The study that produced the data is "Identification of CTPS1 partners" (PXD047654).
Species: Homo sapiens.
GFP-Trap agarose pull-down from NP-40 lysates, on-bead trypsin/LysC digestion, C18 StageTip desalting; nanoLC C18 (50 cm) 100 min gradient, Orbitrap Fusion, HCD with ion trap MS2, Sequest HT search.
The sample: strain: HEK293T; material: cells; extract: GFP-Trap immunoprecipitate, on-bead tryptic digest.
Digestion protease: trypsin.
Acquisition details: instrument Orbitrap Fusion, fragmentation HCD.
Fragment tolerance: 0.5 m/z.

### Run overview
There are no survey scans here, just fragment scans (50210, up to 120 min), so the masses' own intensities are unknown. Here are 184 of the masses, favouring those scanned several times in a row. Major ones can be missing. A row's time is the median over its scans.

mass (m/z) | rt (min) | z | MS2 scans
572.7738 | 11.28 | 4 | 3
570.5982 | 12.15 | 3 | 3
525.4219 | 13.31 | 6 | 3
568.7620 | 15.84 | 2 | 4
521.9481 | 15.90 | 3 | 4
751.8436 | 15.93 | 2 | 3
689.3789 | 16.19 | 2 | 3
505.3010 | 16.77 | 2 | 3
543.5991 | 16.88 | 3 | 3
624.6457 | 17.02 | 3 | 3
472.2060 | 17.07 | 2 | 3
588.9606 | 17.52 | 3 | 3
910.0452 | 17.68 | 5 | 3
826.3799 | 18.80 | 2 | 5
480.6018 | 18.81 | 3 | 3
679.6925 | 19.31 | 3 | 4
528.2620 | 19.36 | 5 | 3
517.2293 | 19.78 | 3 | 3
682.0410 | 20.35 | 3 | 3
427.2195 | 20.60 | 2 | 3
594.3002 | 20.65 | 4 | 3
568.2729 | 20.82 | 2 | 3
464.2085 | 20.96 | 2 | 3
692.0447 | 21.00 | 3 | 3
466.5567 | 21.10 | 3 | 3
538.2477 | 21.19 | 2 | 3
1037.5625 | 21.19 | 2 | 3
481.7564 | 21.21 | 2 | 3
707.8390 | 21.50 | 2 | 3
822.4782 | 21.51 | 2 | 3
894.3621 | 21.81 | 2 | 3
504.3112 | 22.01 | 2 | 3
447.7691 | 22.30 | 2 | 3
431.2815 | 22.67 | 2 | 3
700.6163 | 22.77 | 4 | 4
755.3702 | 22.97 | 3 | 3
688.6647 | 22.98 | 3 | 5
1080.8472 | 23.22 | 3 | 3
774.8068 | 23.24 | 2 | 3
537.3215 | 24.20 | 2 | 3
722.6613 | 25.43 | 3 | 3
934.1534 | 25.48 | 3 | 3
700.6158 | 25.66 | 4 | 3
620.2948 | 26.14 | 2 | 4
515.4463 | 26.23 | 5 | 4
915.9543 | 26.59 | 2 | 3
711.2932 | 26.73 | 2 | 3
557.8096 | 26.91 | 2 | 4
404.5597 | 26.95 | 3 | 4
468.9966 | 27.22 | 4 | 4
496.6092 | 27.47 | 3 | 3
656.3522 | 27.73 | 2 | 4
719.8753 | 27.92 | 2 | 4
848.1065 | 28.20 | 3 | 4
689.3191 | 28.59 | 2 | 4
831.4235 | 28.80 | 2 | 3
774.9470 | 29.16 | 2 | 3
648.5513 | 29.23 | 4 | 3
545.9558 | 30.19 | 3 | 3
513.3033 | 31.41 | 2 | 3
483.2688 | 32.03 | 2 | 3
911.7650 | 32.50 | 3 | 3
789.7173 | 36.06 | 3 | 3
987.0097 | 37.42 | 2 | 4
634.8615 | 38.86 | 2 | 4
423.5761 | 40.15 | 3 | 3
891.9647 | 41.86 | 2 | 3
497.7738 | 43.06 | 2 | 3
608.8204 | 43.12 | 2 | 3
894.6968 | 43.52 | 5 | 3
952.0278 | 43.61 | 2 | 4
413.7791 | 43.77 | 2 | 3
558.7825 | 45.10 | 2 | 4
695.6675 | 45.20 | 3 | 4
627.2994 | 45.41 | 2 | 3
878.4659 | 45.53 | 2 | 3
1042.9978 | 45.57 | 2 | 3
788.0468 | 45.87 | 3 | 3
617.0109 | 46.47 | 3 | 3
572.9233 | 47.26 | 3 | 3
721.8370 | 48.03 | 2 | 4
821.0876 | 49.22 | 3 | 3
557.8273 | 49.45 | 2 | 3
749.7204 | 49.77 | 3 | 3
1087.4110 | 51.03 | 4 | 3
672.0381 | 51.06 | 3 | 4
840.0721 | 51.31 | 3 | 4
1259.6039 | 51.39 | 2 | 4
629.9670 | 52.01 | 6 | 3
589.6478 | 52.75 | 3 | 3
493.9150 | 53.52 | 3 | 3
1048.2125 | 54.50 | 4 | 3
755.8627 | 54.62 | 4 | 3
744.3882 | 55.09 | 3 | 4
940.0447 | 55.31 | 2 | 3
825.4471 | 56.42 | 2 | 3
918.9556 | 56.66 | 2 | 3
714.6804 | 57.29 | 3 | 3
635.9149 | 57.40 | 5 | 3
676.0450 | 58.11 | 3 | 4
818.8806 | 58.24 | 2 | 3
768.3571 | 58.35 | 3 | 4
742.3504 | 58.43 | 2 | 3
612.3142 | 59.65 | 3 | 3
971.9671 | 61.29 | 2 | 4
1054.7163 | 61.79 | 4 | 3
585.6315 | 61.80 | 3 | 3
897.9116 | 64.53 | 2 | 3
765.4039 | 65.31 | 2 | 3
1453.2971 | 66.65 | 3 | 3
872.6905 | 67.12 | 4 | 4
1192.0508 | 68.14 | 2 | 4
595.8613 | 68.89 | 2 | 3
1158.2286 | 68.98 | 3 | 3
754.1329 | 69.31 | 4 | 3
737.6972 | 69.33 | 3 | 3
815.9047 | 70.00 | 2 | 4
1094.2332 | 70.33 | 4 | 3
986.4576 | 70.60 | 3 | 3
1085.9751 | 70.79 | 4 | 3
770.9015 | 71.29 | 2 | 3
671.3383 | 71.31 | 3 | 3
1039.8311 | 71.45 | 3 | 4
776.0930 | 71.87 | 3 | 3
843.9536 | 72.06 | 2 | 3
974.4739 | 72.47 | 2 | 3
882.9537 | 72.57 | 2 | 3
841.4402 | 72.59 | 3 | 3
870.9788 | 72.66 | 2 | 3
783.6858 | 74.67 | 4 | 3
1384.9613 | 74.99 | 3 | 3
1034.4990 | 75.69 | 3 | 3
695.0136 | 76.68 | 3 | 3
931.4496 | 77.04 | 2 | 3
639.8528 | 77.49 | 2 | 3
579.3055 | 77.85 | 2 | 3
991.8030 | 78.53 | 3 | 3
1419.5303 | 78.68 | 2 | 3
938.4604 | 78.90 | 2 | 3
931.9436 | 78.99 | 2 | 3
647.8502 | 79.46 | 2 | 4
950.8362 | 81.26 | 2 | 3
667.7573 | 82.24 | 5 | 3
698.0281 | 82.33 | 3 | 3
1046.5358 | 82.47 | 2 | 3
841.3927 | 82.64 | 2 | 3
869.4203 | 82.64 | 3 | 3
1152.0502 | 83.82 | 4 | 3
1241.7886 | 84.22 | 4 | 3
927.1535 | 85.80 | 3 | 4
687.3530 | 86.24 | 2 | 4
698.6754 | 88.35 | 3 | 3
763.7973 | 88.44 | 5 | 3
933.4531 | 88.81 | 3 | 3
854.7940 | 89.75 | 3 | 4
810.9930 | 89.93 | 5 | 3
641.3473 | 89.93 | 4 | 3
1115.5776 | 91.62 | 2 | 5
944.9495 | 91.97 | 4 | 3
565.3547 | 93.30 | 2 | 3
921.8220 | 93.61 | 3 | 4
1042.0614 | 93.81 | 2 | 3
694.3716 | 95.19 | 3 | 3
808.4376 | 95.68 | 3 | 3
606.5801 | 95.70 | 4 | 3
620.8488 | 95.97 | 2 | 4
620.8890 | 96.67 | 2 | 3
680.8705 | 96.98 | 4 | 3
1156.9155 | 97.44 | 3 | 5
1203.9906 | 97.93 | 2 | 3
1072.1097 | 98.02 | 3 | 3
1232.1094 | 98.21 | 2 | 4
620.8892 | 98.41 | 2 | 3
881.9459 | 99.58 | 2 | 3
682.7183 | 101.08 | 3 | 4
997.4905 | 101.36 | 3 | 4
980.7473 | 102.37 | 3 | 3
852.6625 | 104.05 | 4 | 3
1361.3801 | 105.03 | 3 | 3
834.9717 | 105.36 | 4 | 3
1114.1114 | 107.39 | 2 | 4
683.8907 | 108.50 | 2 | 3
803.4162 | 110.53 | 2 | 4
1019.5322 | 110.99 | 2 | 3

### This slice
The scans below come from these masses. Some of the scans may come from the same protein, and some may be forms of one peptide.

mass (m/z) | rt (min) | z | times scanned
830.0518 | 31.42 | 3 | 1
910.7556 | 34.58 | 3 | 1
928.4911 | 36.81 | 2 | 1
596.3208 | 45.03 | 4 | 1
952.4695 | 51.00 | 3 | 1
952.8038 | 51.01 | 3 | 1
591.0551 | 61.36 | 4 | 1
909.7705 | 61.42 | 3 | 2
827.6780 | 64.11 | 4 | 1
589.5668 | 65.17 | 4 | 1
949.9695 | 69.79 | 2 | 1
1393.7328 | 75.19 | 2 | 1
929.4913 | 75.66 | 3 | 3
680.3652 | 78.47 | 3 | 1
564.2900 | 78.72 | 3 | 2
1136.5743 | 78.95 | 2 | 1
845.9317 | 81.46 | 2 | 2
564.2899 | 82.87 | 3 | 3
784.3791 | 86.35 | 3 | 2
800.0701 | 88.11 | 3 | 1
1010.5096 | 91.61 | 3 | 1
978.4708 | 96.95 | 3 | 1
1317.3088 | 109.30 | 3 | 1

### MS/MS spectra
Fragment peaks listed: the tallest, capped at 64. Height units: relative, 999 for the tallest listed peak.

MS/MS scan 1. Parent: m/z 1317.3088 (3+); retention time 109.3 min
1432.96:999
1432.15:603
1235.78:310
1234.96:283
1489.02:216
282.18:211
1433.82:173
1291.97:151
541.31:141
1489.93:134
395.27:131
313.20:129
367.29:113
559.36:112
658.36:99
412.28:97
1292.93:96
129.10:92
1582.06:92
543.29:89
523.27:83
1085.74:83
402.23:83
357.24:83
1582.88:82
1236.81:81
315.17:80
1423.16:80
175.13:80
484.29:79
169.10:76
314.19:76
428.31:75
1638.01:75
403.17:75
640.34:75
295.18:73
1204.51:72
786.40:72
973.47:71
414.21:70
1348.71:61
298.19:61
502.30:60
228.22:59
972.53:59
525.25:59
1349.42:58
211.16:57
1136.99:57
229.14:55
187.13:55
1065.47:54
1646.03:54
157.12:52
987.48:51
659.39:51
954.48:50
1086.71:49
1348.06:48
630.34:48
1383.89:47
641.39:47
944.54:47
Best candidate: GVSSVEVQWIPALLPSYCQFDKPLEEPAPTYCPER via the M+1 peak (0.55); or GVSSVEVQWIPALLPSYCQ[+0.9840]FDKPLEEPAPTYCPER (0.20)
Protein: Probable ATP-dependent RNA helicase DHX37 (DHX37, Q8IY37), if the peptide is right
Peaks accounted for, assuming the first:
y1	175.13
y21^2	1235.78
y25^2	1432.96
b6	559.36
b7	658.36
b8	786.40
b9	972.53
b10	1085.74
b4-18	313.20
b5-18	412.28
b6-18	541.31
b7-18	640.34
b9-18	954.48
b16-18	1646.03
a2	129.10
a5	402.23
b7+i	659.39
b10+i	1086.71

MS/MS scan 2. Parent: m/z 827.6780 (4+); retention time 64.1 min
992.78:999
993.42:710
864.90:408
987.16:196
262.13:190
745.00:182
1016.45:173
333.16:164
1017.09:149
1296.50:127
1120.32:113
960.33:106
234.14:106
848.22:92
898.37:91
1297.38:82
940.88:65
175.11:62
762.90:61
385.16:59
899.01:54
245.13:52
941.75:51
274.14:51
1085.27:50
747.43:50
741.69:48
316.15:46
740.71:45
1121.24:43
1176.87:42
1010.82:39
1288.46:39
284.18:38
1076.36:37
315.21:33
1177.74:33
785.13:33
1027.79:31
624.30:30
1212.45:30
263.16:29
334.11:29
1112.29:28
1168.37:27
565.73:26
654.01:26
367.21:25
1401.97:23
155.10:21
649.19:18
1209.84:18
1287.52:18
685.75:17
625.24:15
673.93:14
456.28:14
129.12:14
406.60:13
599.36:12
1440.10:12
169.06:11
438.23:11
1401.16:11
Best candidate: NFAPGETPAAIANSSGQPYQPLREVLPGNRR (0.99)
Protein: Spermatogenesis-associated serine-rich protein 2 (SPATS2, Q86XZ4)
Peaks accounted for:
y1	175.11
y11^2	654.01
y14^2	848.22
y18^2	1027.79
y20^2	1120.32
y21^2	1176.87
y22^2	1212.45
y24^2	1296.50
y24^3	864.90
y25^3	898.37
y27^3	960.33
y29^3	1016.45
b2	262.13
b3	333.16
b2-17	245.13
b3-18	315.21
b3-17	316.15
a2	234.14
y28^3 or b20-18^2	992.78
b29^3 or b20-17^2	993.42

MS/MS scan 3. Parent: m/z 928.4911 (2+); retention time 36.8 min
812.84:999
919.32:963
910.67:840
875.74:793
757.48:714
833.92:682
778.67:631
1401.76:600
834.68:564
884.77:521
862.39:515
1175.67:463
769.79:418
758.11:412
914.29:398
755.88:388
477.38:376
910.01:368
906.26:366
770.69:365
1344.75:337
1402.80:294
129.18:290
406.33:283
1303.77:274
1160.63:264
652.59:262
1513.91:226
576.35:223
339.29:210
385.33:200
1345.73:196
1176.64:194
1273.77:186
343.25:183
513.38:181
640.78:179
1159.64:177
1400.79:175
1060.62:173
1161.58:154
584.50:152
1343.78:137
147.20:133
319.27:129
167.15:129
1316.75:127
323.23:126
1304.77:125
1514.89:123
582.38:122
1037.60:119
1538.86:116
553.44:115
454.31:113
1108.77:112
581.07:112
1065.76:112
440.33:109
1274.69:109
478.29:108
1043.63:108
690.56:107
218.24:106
Best candidate: VDQPLKDQENLVASTAK (0.99)
Protein: Zinc finger and BTB domain-containing protein 11 (ZBTB11, O95625)
Peaks accounted for:
y1	147.20
y2	218.24
y3	319.27
y4	406.33
y5	477.38
y6	576.35
y10	1060.62
y11	1175.67
y12	1303.77
y12^2	652.59
y14	1513.91
y14^2	757.48
b3	343.25
b4	440.33
b5	553.44
b10^2	584.50
b12^2	690.56
b14^2	769.79
y1-18	129.18
y10-17	1043.63
p-18^2	919.32
y5+i	478.29
y11+i	1176.64
y12+i	1304.77
y14+i	1514.89

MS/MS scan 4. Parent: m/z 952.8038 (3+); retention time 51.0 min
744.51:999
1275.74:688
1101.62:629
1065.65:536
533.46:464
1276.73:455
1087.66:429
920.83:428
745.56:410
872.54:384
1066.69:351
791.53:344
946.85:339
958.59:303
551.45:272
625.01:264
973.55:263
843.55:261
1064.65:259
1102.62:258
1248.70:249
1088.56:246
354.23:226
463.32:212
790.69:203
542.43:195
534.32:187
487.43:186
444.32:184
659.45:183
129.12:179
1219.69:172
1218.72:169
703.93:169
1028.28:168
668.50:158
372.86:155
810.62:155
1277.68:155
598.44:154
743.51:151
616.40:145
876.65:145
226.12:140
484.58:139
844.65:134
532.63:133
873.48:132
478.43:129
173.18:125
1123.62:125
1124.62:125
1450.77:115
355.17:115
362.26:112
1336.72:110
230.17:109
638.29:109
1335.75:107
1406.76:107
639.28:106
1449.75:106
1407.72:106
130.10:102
Best candidate: SLSRPTTETQFSNMGMEDVPLATSKK via the M+1 peak (0.99)
Protein: Spermatogenesis-associated serine-rich protein 2 (SPATS2, Q86XZ4)
Peaks accounted for:
y3	362.26
y4	463.32
y7	744.51
y8	843.55
y9	958.59
y10	1087.66
y11	1218.72
y12	1275.74
y13	1406.76
y13^2	703.93
b4	444.32
b7	743.51
b8	872.54
b9	973.55
b9^2	487.43
b10	1101.62
b10^2	551.45
b11	1248.70
b11^2	625.01
b12	1335.75
b12^2	668.50
b13	1449.75
y1-18	129.12
b15-18^2	810.62
a2	173.18
p-18^3	946.85
y7+i	745.56
y8+i	844.65
b8+i	873.48
y10+i	1088.56
b10+i	1102.62
y12+i	1276.73
b12+i	1336.72
y13+i	1407.72
b13+i	1450.77

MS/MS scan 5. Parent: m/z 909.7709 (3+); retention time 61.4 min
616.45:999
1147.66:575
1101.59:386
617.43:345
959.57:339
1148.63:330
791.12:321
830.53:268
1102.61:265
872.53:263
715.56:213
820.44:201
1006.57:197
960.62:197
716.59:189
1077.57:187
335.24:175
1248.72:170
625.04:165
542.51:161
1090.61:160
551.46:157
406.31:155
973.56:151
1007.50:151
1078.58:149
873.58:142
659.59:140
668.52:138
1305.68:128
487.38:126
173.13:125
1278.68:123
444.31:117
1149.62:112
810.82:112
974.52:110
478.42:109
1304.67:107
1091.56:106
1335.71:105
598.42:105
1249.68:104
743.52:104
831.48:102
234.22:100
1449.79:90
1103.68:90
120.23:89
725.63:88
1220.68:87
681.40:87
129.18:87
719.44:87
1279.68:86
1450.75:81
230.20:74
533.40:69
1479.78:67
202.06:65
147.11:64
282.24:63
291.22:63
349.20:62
Best candidate: SLSRPTTETQFSNMGMEDVPLATSK (0.99)
Protein: Spermatogenesis-associated serine-rich protein 2 (SPATS2, Q86XZ4)
Peaks accounted for:
y1	147.11
y2	234.22
y3	335.24
y4	406.31
y6	616.45
y7	715.56
y8	830.53
y9	959.57
y10	1090.61
y11	1147.66
y12	1278.68
y14	1479.78
b4	444.31
b7	743.52
b8	872.53
b9	973.56
b9^2	487.38
b10	1101.59
b10^2	551.46
b11	1248.72
b11^2	625.04
b12	1335.71
b12^2	668.52
b13	1449.79
b13^2	725.63
b14^2	791.12
y1-18	129.18
y6-18	598.42
y7-18^2	349.20
b12-18^2	659.59
a2	173.13
y22^2 or a11	1220.68
imm. F	120.23
y6+i	617.43
y8+i	831.48
b8+i	873.58
y9+i	960.62
b9+i	974.52
y10+i	1091.56
b10+i	1102.61
y11+i	1148.63
b11+i	1249.68
y12+i	1279.68
b13+i	1450.75

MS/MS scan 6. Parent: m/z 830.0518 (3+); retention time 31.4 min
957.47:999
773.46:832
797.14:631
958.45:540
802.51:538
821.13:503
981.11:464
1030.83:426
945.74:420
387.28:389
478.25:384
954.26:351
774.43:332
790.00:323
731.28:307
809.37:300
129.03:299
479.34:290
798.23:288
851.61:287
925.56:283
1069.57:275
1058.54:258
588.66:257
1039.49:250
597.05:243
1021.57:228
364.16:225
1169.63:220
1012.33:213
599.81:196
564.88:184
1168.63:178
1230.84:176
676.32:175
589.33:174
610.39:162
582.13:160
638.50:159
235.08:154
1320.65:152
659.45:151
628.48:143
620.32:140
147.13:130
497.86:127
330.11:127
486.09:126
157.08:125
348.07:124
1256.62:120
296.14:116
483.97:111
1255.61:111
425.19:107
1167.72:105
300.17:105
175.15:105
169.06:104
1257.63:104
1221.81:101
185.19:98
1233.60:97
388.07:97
Best candidate: GQTHSAGTNGTGVSM[+15.9949]EPSPPTPSFK (0.90)
Protein: Spermatogenesis-associated serine-rich protein 2 (SPATS2, Q86XZ4)
Peaks accounted for:
y1	147.13
y4	478.25
y6	676.32
y7	773.46
y7^2	387.28
y9	957.47
y11	1233.60
y12	1320.65
y18^2	925.56
y19^2	954.26
b6	582.13
b11	1012.33
b13	1168.63
b14	1255.61
b14^2	628.48
y1-18	129.03
y3-17	364.16
y6-17	659.45
b2-17	169.06
b12 or y10-17	1069.57
y7+i	774.43
y9+i	958.45

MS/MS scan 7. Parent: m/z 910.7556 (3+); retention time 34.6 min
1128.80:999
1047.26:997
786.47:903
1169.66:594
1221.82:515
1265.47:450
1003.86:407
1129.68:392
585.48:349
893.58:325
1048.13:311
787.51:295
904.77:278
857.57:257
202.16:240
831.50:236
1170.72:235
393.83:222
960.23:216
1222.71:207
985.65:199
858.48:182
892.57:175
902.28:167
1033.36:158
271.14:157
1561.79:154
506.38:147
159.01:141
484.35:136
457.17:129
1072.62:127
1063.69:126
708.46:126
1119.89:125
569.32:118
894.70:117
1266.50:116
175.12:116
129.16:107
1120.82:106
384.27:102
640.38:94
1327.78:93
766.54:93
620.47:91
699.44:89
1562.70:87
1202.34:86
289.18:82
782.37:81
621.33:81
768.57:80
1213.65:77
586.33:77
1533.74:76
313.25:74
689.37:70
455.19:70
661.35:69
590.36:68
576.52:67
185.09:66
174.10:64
Best candidate: NSSWYSSGSRYQSAPSQAPGNTIER (0.99)
Protein: Spermatogenesis-associated serine-rich protein 2 (SPATS2, Q86XZ4)
Peaks accounted for:
y1	175.12
y6	689.37
y7	786.47
y7^2	393.83
y8	857.57
y9	985.65
y10	1072.62
y11	1169.66
y11^2	585.48
y13	1327.78
y18^2	960.23
y18^3	640.38
y19^2	1003.86
y20^2	1047.26
y21^2	1128.80
y22^2	1221.82
y23^2	1265.47
b2	202.16
b3	289.18
b14	1561.79
y7-18	768.57
b2-17	185.09
b3-18	271.14
b4-18	457.17
a2	174.10
a14	1533.74
p-18^3	904.77
y7+i	787.51
y8+i	858.48
y11+i	1170.72
b14+i	1562.70

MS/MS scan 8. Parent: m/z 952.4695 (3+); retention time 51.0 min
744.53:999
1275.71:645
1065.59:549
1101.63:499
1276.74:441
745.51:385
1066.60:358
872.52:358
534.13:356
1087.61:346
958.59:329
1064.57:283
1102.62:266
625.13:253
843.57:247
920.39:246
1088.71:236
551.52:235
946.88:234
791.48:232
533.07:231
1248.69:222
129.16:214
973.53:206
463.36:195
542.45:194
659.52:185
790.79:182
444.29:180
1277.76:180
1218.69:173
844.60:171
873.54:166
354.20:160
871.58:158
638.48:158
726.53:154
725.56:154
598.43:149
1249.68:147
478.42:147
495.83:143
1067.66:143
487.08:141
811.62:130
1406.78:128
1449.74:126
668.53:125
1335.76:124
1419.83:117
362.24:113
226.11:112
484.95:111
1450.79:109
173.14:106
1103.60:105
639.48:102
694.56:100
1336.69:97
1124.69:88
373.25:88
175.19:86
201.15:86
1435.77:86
Against scan 5, this peptide measures about 128.10 Da heavier. The peaks in common include that scan's b10^2, b11, b11^2, b12, b12^2, b13, b13^2 and b14^2. Shifted by that mass: scan 5's y2 to 362.24 (y3 here), y3 to 463.36 (y4 here), y6 to 744.53 (y7 here), y7 to 843.57 (y8 here), y8 to 958.59 (y9 here).
Best candidate: SLSRPTTETQFSNMGMEDVPLATSKK (0.99)
Protein: Spermatogenesis-associated serine-rich protein 2 (SPATS2, Q86XZ4)
Peaks accounted for:
y3	362.24
y4	463.36
y7	744.53
y8	843.57
y9	958.59
y10	1087.61
y11	1218.69
y12	1275.71
y12^2	638.48
y13	1406.78
b2	201.15
b4	444.29
b8	872.52
b9	973.53
b10	1101.63
b10^2	551.52
b11	1248.69
b11^2	625.13
b12	1335.76
b12^2	668.53
b13	1449.74
b13^2	725.56
b14^2	790.79
y1-18	129.16
y7-18	726.53
a2	173.14
p-18^3	946.88
y7+i	745.51
y8+i	844.60
b8+i	873.54
y10+i	1088.71
b10+i	1102.62
b11+i	1249.68
y12+i	1276.74
b12+i	1336.69
b13+i	1450.79

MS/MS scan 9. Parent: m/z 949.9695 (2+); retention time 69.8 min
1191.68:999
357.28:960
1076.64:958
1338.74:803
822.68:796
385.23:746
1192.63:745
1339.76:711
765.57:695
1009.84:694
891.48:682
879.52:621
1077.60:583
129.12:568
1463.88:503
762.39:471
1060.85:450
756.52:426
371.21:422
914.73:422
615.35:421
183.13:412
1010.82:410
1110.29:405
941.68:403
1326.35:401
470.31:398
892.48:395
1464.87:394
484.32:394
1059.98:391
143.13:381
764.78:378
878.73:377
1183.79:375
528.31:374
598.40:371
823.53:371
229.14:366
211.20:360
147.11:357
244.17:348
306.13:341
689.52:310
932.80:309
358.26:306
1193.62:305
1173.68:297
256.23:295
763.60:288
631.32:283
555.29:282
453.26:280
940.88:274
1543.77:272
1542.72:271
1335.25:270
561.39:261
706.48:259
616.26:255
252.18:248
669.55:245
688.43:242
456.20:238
Best candidate: AAIDW[+3.9949]FDGKEFSGNPIK (0.90)
Protein: RNA-binding protein FUS (FUS, P35637)
Peaks accounted for:
y1	147.11
y3	357.28
y5	528.31
y6	615.35
y7	762.39
y8	891.48
y10	1076.64
y11	1191.68
y12	1338.74
y14^2	822.68
y16^2	914.73
b2	143.13
b3	256.23
b4	371.21
b5	561.39
b14	1542.72
y1-18	129.12
y4-18	453.26
y11-18	1173.68
p-18^2	940.88
y3+i	358.26
y8+i	892.48
y10+i	1077.60
y11+i	1192.63
y12+i	1339.76
b14+i	1543.77

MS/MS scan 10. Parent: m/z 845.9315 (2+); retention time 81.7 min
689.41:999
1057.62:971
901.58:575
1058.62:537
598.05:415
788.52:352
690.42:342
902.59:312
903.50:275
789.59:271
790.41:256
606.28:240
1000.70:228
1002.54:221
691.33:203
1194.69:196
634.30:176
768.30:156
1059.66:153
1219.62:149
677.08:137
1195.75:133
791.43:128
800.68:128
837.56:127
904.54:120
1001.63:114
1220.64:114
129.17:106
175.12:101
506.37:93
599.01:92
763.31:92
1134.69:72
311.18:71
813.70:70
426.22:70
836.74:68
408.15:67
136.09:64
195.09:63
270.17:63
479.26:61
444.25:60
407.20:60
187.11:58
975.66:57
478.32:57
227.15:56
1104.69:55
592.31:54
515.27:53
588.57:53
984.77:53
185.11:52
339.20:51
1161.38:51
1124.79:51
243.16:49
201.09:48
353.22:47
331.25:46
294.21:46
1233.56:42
Best candidate: LECELEALVGRMEAK (0.95)
Protein: Centrosomal protein of 57 kDa (CEP57, Q86XR8)
Peaks accounted for:
y4	478.32
y5	634.30
b2	243.16
b7	788.52
b8	901.58
b9	1000.70
b10	1057.62
y1-18	129.17
y2-17	201.09
a6	689.41
b8+i	902.59
b9+i	1001.63
b10+i	1058.62

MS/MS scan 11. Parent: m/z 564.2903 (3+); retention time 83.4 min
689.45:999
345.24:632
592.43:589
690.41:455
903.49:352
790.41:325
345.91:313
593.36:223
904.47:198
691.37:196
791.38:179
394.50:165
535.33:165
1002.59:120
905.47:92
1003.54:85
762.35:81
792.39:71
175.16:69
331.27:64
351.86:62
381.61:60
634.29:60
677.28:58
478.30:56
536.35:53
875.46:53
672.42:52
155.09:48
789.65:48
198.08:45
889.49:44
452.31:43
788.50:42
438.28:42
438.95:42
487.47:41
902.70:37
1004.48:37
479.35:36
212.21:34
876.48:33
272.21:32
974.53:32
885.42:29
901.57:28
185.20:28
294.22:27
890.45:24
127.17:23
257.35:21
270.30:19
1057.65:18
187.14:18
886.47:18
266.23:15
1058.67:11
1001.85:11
Same neutral mass as scan 10, in a different charge state, but 2 min later. Recurring here: that scan's b8, b10, y4 and y5.
Best candidate: LECELEALVGRMEAK (0.99)
Protein: Centrosomal protein of 57 kDa (CEP57, Q86XR8)
Peaks accounted for:
y4	478.30
y5	634.29
y6	691.37
y7	790.41
y8	903.49
y8^2	452.31
y9	974.53
b7^2	394.50
b8	901.57
b10	1057.65
y7+i	791.38
y8+i	904.47
b10+i	1058.67

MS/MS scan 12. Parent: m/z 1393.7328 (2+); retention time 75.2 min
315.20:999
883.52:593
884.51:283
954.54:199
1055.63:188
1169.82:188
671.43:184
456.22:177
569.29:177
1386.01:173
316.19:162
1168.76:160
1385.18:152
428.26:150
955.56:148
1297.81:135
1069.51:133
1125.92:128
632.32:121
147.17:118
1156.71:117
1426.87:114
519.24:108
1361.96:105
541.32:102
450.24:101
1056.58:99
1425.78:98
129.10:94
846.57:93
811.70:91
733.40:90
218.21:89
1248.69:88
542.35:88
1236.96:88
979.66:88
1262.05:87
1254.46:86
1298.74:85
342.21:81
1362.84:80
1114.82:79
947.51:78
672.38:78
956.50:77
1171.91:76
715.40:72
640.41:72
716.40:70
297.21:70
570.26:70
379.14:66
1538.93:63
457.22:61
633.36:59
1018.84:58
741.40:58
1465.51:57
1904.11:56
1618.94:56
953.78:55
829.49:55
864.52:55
Best candidate: TYNASITLQQQLKELTAPDENIPAK (0.99)
Protein: DNA topoisomerase 1 (TOP1, P11387)
Peaks accounted for:
y1	147.17
y2	218.21
y3	315.20
y4	428.26
y5	542.35
y6	671.43
y8	883.52
y9	954.54
y10	1055.63
y11	1168.76
y12	1297.81
y13	1425.78
y14	1538.93
y18^2	1018.84
y20^2	1125.92
y23^2	1262.05
b3	379.14
b4	450.24
b8	864.52
b11	1248.69
b14	1618.94
b17	1904.11
b22^2	1236.96
y1-18	129.10
y3-18	297.21
y12-18^2	640.41
b5-18	519.24
b6-18	632.32
b7-18	733.40
b8-18	846.57
y6+i	672.38
y8+i	884.51
y9+i	955.56
y10+i	1056.58
y12+i	1298.74

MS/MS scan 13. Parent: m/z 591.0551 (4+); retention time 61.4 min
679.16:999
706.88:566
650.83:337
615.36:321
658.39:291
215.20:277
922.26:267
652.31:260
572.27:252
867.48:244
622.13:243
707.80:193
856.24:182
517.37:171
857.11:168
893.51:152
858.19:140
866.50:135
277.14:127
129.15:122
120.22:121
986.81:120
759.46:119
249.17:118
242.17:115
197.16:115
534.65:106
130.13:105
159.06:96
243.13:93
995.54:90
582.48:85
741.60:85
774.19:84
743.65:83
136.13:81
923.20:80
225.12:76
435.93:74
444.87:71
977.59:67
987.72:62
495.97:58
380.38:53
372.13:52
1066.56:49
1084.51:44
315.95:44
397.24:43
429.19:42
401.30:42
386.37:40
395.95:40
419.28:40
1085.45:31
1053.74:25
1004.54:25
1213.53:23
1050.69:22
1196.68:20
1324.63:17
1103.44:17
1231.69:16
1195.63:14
Best candidate: ELFEELDRPAASDEELTRLK (0.99)
Protein: Probable ATP-dependent RNA helicase DHX37 (DHX37, Q8IY37)
Peaks accounted for:
y4	517.37
y5^2	315.95
y6	759.46
y6^2	380.38
y7^2	444.87
y13^2	743.65
y13^3	495.97
y14^3	534.65
y16^2	922.26
y16^3	615.36
y17^2	986.81
y17^3	658.39
y18^3	706.88
b15^2	866.50
y1-18	129.15
y2-18	242.17
y6-18	741.60
y17-18^2	977.59
b2-18	225.12
b3-18	372.13
a2	215.20
a8	1004.54
y15^3 or y10-18^2	572.27
imm. F	120.22

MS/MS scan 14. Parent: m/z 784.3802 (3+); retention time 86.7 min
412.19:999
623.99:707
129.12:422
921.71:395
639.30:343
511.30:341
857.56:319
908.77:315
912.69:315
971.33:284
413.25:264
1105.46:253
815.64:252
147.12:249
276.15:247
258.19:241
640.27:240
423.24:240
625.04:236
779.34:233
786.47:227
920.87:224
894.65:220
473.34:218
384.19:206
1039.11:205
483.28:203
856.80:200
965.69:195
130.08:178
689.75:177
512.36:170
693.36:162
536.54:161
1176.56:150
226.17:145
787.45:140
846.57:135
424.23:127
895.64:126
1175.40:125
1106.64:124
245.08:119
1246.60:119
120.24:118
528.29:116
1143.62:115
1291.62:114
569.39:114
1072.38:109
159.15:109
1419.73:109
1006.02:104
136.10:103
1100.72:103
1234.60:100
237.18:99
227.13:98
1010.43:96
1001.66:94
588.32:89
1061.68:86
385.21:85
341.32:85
Best candidate: [-17.0265]-QYHVQFFGDAPERAWIFEK (0.99)
Protein: Histone-lysine N-methyltransferase NSD2 (NSD2, O96028)
Peaks accounted for:
y1	147.12
y2	276.15
y3	423.24
y9^2	588.32
y10	1246.60
y10^2	623.99
y14^2	856.80
y15^2	920.87
y17^2	1039.11
b3	412.19
b4	511.30
b5	639.30
b6	786.47
b9	1105.46
b10	1176.56
b14^2	815.64
b15^2	908.77
y1-18	129.12
a3	384.19
a4	483.28
y2-18 or b2-17	258.19
imm. F	120.24
imm. Y	136.10
imm. W	159.15
b3+i	413.25
b6+i	787.45
b9+i	1106.64

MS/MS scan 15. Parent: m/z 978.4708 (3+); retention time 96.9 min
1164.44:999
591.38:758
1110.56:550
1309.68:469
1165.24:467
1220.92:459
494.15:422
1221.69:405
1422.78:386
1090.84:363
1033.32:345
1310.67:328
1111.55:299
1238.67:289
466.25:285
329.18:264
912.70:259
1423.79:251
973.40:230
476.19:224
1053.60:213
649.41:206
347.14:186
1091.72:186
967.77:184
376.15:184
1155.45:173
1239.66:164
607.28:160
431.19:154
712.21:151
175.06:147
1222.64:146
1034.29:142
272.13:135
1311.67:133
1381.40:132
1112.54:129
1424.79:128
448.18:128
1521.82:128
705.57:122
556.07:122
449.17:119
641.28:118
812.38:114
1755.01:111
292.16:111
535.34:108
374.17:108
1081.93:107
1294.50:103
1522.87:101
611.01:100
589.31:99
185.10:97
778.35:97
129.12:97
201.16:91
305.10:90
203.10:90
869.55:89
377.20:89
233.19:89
Best candidate: DSSGFIFDLQSNTVLAQGGAFENMKEK (0.99)
Protein: Spermatogenesis-associated serine-rich protein 2 (SPATS2, Q86XZ4)
Peaks accounted for:
y4	535.34
y5	649.41
y6	778.35
y9	1053.60
y11	1238.67
y12	1309.68
y13	1422.78
y13^2	712.21
y14	1521.82
y19^2	1033.32
y20^2	1090.84
y21^2	1164.44
y22^2	1220.92
b2	203.10
b4	347.14
b5	494.15
b6	607.28
y1-18	129.12
y18-18^2	967.77
b2-18	185.10
b3-18	272.13
b4-18	329.18
b5-18	476.19
b6-18	589.31
a2	175.06
a5	466.25
y10^2 or b10^2	556.07
y17^2 or b17^2	912.70
y10 or b10	1110.56
y11+i	1239.66
y12+i	1310.67
y13+i	1423.79
y14+i	1522.87

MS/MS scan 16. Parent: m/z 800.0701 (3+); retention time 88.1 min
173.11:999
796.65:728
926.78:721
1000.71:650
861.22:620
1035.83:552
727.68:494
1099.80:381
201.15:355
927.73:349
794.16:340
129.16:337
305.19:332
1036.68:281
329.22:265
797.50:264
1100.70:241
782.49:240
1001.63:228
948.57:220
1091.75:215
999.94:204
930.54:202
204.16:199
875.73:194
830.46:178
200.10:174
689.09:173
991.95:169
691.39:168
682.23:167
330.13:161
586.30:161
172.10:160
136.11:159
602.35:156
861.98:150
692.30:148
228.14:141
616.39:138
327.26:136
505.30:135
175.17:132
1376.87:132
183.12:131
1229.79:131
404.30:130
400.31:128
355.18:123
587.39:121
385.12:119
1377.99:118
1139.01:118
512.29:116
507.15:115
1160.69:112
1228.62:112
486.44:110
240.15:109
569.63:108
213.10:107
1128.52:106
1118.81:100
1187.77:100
Best candidate: TVQAFMEGSASEVLKEWTVTGK (0.99)
Protein: Spermatogenesis-associated serine-rich protein 2 (SPATS2, Q86XZ4)
Peaks accounted for:
y2	204.16
y3	305.19
y4	404.30
y5	505.30
y6	691.39
y8	948.57
y10	1160.69
y12	1376.87
y12^2	689.09
y15^2	796.65
y16^2	861.22
y17^2	926.78
y18^2	999.94
y19^2	1035.83
y20^2	1099.80
b2	201.15
b3	329.22
b4	400.31
y1-18	129.16
y8-18	930.54
b2-18	183.12
a2	173.11
p-18^3	794.16
y12+i	1377.99

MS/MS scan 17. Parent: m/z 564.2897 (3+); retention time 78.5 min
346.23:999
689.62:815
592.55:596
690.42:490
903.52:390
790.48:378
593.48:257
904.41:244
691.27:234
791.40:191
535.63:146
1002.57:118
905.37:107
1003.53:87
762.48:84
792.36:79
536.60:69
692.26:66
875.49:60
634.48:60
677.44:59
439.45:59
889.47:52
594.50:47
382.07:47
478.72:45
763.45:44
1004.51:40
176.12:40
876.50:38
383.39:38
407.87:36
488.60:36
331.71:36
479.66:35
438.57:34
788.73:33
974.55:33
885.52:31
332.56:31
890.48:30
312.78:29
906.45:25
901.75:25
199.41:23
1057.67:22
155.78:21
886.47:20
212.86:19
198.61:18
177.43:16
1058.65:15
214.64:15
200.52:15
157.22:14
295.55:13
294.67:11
Same precursor as scan 11, but 5 min earlier. Recurring here: that scan's b10, y5, y7, y8 and y9.
Best candidate: LECELEALVGRMEAK (0.95)
Protein: Centrosomal protein of 57 kDa (CEP57, Q86XR8)
Peaks accounted for:
y5	634.48
y7	790.48
y8	903.52
y9	974.55
b3	346.23
b10	1057.67
y8-18	885.52
y7+i	791.40
y8-18+i	886.47
y8+i	904.41
b10+i	1058.65

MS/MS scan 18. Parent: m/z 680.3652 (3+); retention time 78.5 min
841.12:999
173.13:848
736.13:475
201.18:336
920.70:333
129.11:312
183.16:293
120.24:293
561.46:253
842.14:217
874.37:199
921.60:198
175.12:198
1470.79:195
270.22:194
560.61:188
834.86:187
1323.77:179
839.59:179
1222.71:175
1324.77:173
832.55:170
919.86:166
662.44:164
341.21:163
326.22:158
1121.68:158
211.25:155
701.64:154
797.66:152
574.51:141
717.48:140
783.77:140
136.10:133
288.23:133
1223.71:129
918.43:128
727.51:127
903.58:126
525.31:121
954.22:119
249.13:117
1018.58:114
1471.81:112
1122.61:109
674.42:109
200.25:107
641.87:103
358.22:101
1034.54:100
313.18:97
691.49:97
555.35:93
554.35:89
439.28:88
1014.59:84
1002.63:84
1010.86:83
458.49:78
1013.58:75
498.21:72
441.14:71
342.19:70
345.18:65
Best candidate: SLSAPIFTTSLNFVEKER (0.99)
Protein: E3 ubiquitin-protein ligase TTC3 (TTC3, P53804)
Peaks accounted for:
y1	175.12
y8	1034.54
y9	1121.68
y10	1222.71
y11	1323.77
y11^2	662.44
y12	1470.79
y12^2	736.13
y14^2	841.12
b2	201.18
b3	288.23
b9	918.43
y7-18	903.58
b2-18	183.16
b3-18	270.22
b4-18	341.21
a2	173.13
y4 or y9^2	561.46
p-18^3	674.42
imm. F	120.24
y9+i	1122.61
y10+i	1223.71
y11+i	1324.77
y12+i	1471.81

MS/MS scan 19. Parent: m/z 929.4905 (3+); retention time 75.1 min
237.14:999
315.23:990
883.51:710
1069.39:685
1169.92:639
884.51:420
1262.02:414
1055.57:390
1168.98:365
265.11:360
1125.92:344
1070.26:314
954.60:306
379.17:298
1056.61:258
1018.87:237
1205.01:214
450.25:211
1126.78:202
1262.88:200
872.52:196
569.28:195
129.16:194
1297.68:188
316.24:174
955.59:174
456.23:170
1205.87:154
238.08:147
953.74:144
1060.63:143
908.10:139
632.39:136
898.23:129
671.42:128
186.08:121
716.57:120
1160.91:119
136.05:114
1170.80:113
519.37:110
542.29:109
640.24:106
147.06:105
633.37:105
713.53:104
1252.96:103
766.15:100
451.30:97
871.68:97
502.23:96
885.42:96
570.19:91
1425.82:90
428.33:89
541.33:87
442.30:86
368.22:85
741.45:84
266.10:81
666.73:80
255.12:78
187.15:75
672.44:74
The same neutral mass as scan 12, in a different charge state and at about the same time. Shared peaks include that scan's y8, y9, y10, y12, y13, y18^2, y20^2 and y23^2.
Best candidate: TYNASITLQQQLKELTAPDENIPAK (0.99)
Protein: DNA topoisomerase 1 (TOP1, P11387)
Peaks accounted for:
y1	147.06
y3	315.23
y4	428.33
y5	542.29
y6	671.42
y8	883.51
y8^2	442.30
y9	954.60
y10	1055.57
y12	1297.68
y13	1425.82
y13^2	713.53
y16^2	898.23
y18^2	1018.87
y19^2	1069.39
y20^2	1125.92
y21^2	1168.98
y22^2	1205.01
y23^2	1262.02
b2	265.11
b3	379.17
b4	450.25
y1-18	129.16
b6-18	632.39
b16-18^2	908.10
a2	237.14
imm. Y	136.05
y8+i	884.51
y9+i	955.59
y10+i	1056.61

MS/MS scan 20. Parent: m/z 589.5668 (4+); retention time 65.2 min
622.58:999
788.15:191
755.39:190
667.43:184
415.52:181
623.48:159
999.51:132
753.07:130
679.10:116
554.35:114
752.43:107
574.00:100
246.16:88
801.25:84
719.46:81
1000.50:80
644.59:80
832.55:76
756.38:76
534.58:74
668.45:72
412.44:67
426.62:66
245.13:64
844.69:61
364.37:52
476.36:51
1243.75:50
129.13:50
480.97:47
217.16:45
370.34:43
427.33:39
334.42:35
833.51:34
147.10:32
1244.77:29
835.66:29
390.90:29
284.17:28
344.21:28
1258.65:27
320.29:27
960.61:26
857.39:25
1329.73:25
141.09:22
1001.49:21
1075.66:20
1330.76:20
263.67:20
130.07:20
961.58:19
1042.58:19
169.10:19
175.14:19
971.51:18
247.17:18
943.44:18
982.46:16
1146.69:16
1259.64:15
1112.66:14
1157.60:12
Best candidate: FNGHDALPFIPADKLKDLTSR (0.99)
Protein: Histone-lysine N-methyltransferase NSD2 (NSD2, O96028)
Peaks accounted for:
y1	175.14
y4	476.36
y6	719.46
y7	832.55
y8	960.61
y8^2	480.97
y9	1075.66
y10	1146.69
y10^2	574.00
y11	1243.75
y11^2	622.58
y11^3	415.52
y12^2	679.10
y13^2	752.43
y14^2	801.25
y14^3	534.58
b7	755.39
b9	999.51
b10	1112.66
b5-17	554.35
b7+i	756.38
y7+i	833.51
y8+i	961.58
b9+i	1000.50
y11+i	1244.77

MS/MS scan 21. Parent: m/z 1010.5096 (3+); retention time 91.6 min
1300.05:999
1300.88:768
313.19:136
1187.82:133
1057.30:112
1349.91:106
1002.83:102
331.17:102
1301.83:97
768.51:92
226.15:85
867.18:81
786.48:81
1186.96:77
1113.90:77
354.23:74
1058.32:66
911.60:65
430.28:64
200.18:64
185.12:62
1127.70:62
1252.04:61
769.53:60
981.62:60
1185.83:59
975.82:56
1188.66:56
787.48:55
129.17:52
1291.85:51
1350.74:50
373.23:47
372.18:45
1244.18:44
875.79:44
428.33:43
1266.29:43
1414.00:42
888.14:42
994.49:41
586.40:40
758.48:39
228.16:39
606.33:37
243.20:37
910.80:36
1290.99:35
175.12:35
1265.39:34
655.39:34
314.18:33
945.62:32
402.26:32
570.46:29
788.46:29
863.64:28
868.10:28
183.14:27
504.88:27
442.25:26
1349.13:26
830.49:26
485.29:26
Best candidate: TTQVPQFLYEAGFSSEDSIIGVTEPRR via the M+2 peak (0.70); or TTQVPQFLYEAGFSSEDSIIGVTERPR via the M+2 peak (0.15)
Two adjacent residues could be the other way round.
Protein: Probable ATP-dependent RNA helicase DHX37 (DHX37, Q8IY37), if the peptide is right
Peaks accounted for, assuming the first:
y3	428.33
y10	1127.70
y19^2	1057.30
y23^2	1300.05
b4	430.28
b6	655.39
b18^2	994.49
b22^2	1185.83
b2-18	185.12
b3-18 or y2-18	313.19
y2 or b3	331.17
y23^3 or y16-17^2	867.18

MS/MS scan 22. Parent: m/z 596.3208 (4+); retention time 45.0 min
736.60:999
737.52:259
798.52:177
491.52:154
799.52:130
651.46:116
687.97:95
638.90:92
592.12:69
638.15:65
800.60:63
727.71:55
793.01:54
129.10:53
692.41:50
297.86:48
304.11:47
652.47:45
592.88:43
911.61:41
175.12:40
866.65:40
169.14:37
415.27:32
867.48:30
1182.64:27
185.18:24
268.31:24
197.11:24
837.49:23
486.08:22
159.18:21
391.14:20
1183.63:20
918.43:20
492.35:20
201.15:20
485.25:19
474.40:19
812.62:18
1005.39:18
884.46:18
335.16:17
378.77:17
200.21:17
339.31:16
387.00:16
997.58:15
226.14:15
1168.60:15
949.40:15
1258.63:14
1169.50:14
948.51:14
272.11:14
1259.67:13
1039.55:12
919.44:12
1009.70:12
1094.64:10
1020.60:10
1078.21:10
Best candidate: ALAKPAVFIPVNRSPEMQEER (0.99)
Protein: Probable ATP-dependent RNA helicase DHX37 (DHX37, Q8IY37)
Peaks accounted for:
y1	175.12
y2	304.11
y5	692.41
y11^2	687.97
y12^2	736.60
y12^3	491.52
y13^2	793.01
y14^2	866.65
b2	185.18
b7	651.46
b8	798.52
b9	911.61
y3-18	415.27
b7+i	652.47

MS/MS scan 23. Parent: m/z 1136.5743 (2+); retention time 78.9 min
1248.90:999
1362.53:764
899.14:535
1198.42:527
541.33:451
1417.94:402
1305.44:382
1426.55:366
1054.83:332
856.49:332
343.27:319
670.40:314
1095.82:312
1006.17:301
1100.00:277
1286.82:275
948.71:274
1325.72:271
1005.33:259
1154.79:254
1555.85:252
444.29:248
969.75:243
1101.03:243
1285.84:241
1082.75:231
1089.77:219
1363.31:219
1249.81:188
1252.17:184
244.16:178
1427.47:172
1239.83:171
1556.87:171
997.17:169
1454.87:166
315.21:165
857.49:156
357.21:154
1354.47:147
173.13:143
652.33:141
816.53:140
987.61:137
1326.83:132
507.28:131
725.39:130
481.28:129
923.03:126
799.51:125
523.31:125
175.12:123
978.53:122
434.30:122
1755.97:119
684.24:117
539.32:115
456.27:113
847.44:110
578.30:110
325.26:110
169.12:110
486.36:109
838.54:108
Best candidate: SSSPSASLTENELLWEPTPVK (0.99)
Protein: a variant or close relative of Histone-lysine N-methyltransferase NSD2 (NSD2, O96028)
Peaks accounted for:
y3	343.27
y4	444.29
y5	541.33
y6	670.40
y7	856.49
y8	969.75
y9	1082.75
y11	1325.72
y12	1454.87
y13	1555.85
y15	1755.97
y18^2	1006.17
b2	175.12
y3-18	325.26
y5-18	523.31
y7-18	838.54
y17-18^2	948.71
y18-18^2	997.17
b3-18	244.16
y7+i	857.49
y11+i	1326.83
y13+i	1556.87

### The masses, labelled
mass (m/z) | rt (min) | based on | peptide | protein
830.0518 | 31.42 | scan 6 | GQTHSAGTNGTGVSM[+15.9949]EPSPPTPSFK | SPATS2
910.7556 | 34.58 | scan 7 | NSSWYSSGSRYQSAPSQAPGNTIER | SPATS2
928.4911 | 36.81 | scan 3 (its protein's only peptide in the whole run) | VDQPLKDQENLVASTAK | ZBTB11 (rests on one peptide)
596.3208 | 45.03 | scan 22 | ALAKPAVFIPVNRSPEMQEER | DHX37
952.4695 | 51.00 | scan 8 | SLSRPTTETQFSNMGMEDVPLATSKK | SPATS2
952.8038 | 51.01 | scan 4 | SLSRPTTETQFSNMGMEDVPLATSKK via the M+1 peak | SPATS2
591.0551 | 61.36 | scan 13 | ELFEELDRPAASDEELTRLK | DHX37
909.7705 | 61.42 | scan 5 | SLSRPTTETQFSNMGMEDVPLATSK | SPATS2
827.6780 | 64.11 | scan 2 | NFAPGETPAAIANSSGQPYQPLREVLPGNRR | SPATS2
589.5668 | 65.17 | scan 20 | FNGHDALPFIPADKLKDLTSR | NSD2
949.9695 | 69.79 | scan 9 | AAIDW[+3.9949]FDGKEFSGNPIK | FUS
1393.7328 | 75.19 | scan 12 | TYNASITLQQQLKELTAPDENIPAK | TOP1
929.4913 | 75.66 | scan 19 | TYNASITLQQQLKELTAPDENIPAK | TOP1
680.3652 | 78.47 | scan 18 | SLSAPIFTTSLNFVEKER | TTC3
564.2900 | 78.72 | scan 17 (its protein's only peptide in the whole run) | LECELEALVGRMEAK | CEP57 (rests on one peptide)
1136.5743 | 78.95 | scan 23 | SSSPSASLTENELLWEPTPVK | a variant or close relative of NSD2
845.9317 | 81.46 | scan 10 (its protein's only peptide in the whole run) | LECELEALVGRMEAK | CEP57 (rests on one peptide)
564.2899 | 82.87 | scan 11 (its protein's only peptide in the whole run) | LECELEALVGRMEAK | CEP57 (rests on one peptide)
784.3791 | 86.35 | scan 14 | [-17.0265]-QYHVQFFGDAPERAWIFEK | NSD2
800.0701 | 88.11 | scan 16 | TVQAFMEGSASEVLKEWTVTGK | SPATS2
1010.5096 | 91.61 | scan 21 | TTQVPQFLYEAGFSSEDSIIGVTEPRR via the M+2 peak (uncertain) | DHX37, if the peptide is right
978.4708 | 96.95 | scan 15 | DSSGFIFDLQSNTVLAQGGAFENMKEK | SPATS2
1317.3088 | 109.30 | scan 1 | GVSSVEVQWIPALLPSYCQFDKPLEEPAPTYCPER via the M+1 peak (uncertain) | DHX37, if the peptide is right

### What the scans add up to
- Scans 2, 4, 5, 6, 7, 8, 15 and 16: 7 peptides of Spermatogenesis-associated serine-rich protein 2 (SPATS2, Q86XZ4). These scans cover residues 9-35, 65-86, 208-233, 419-449 and 478-527 of its 545 residues.
- Scans 13 and 22: 2 peptides of Probable ATP-dependent RNA helicase DHX37 (DHX37, Q8IY37). These scans cover residues 229-249 and 811-830 of its 1157 residues. Scans 1 and 21 may belong here too.
- Scans 14, 20 and 23: 3 peptides of Histone-lysine N-methyltransferase NSD2 (NSD2, O96028) or of its close relatives.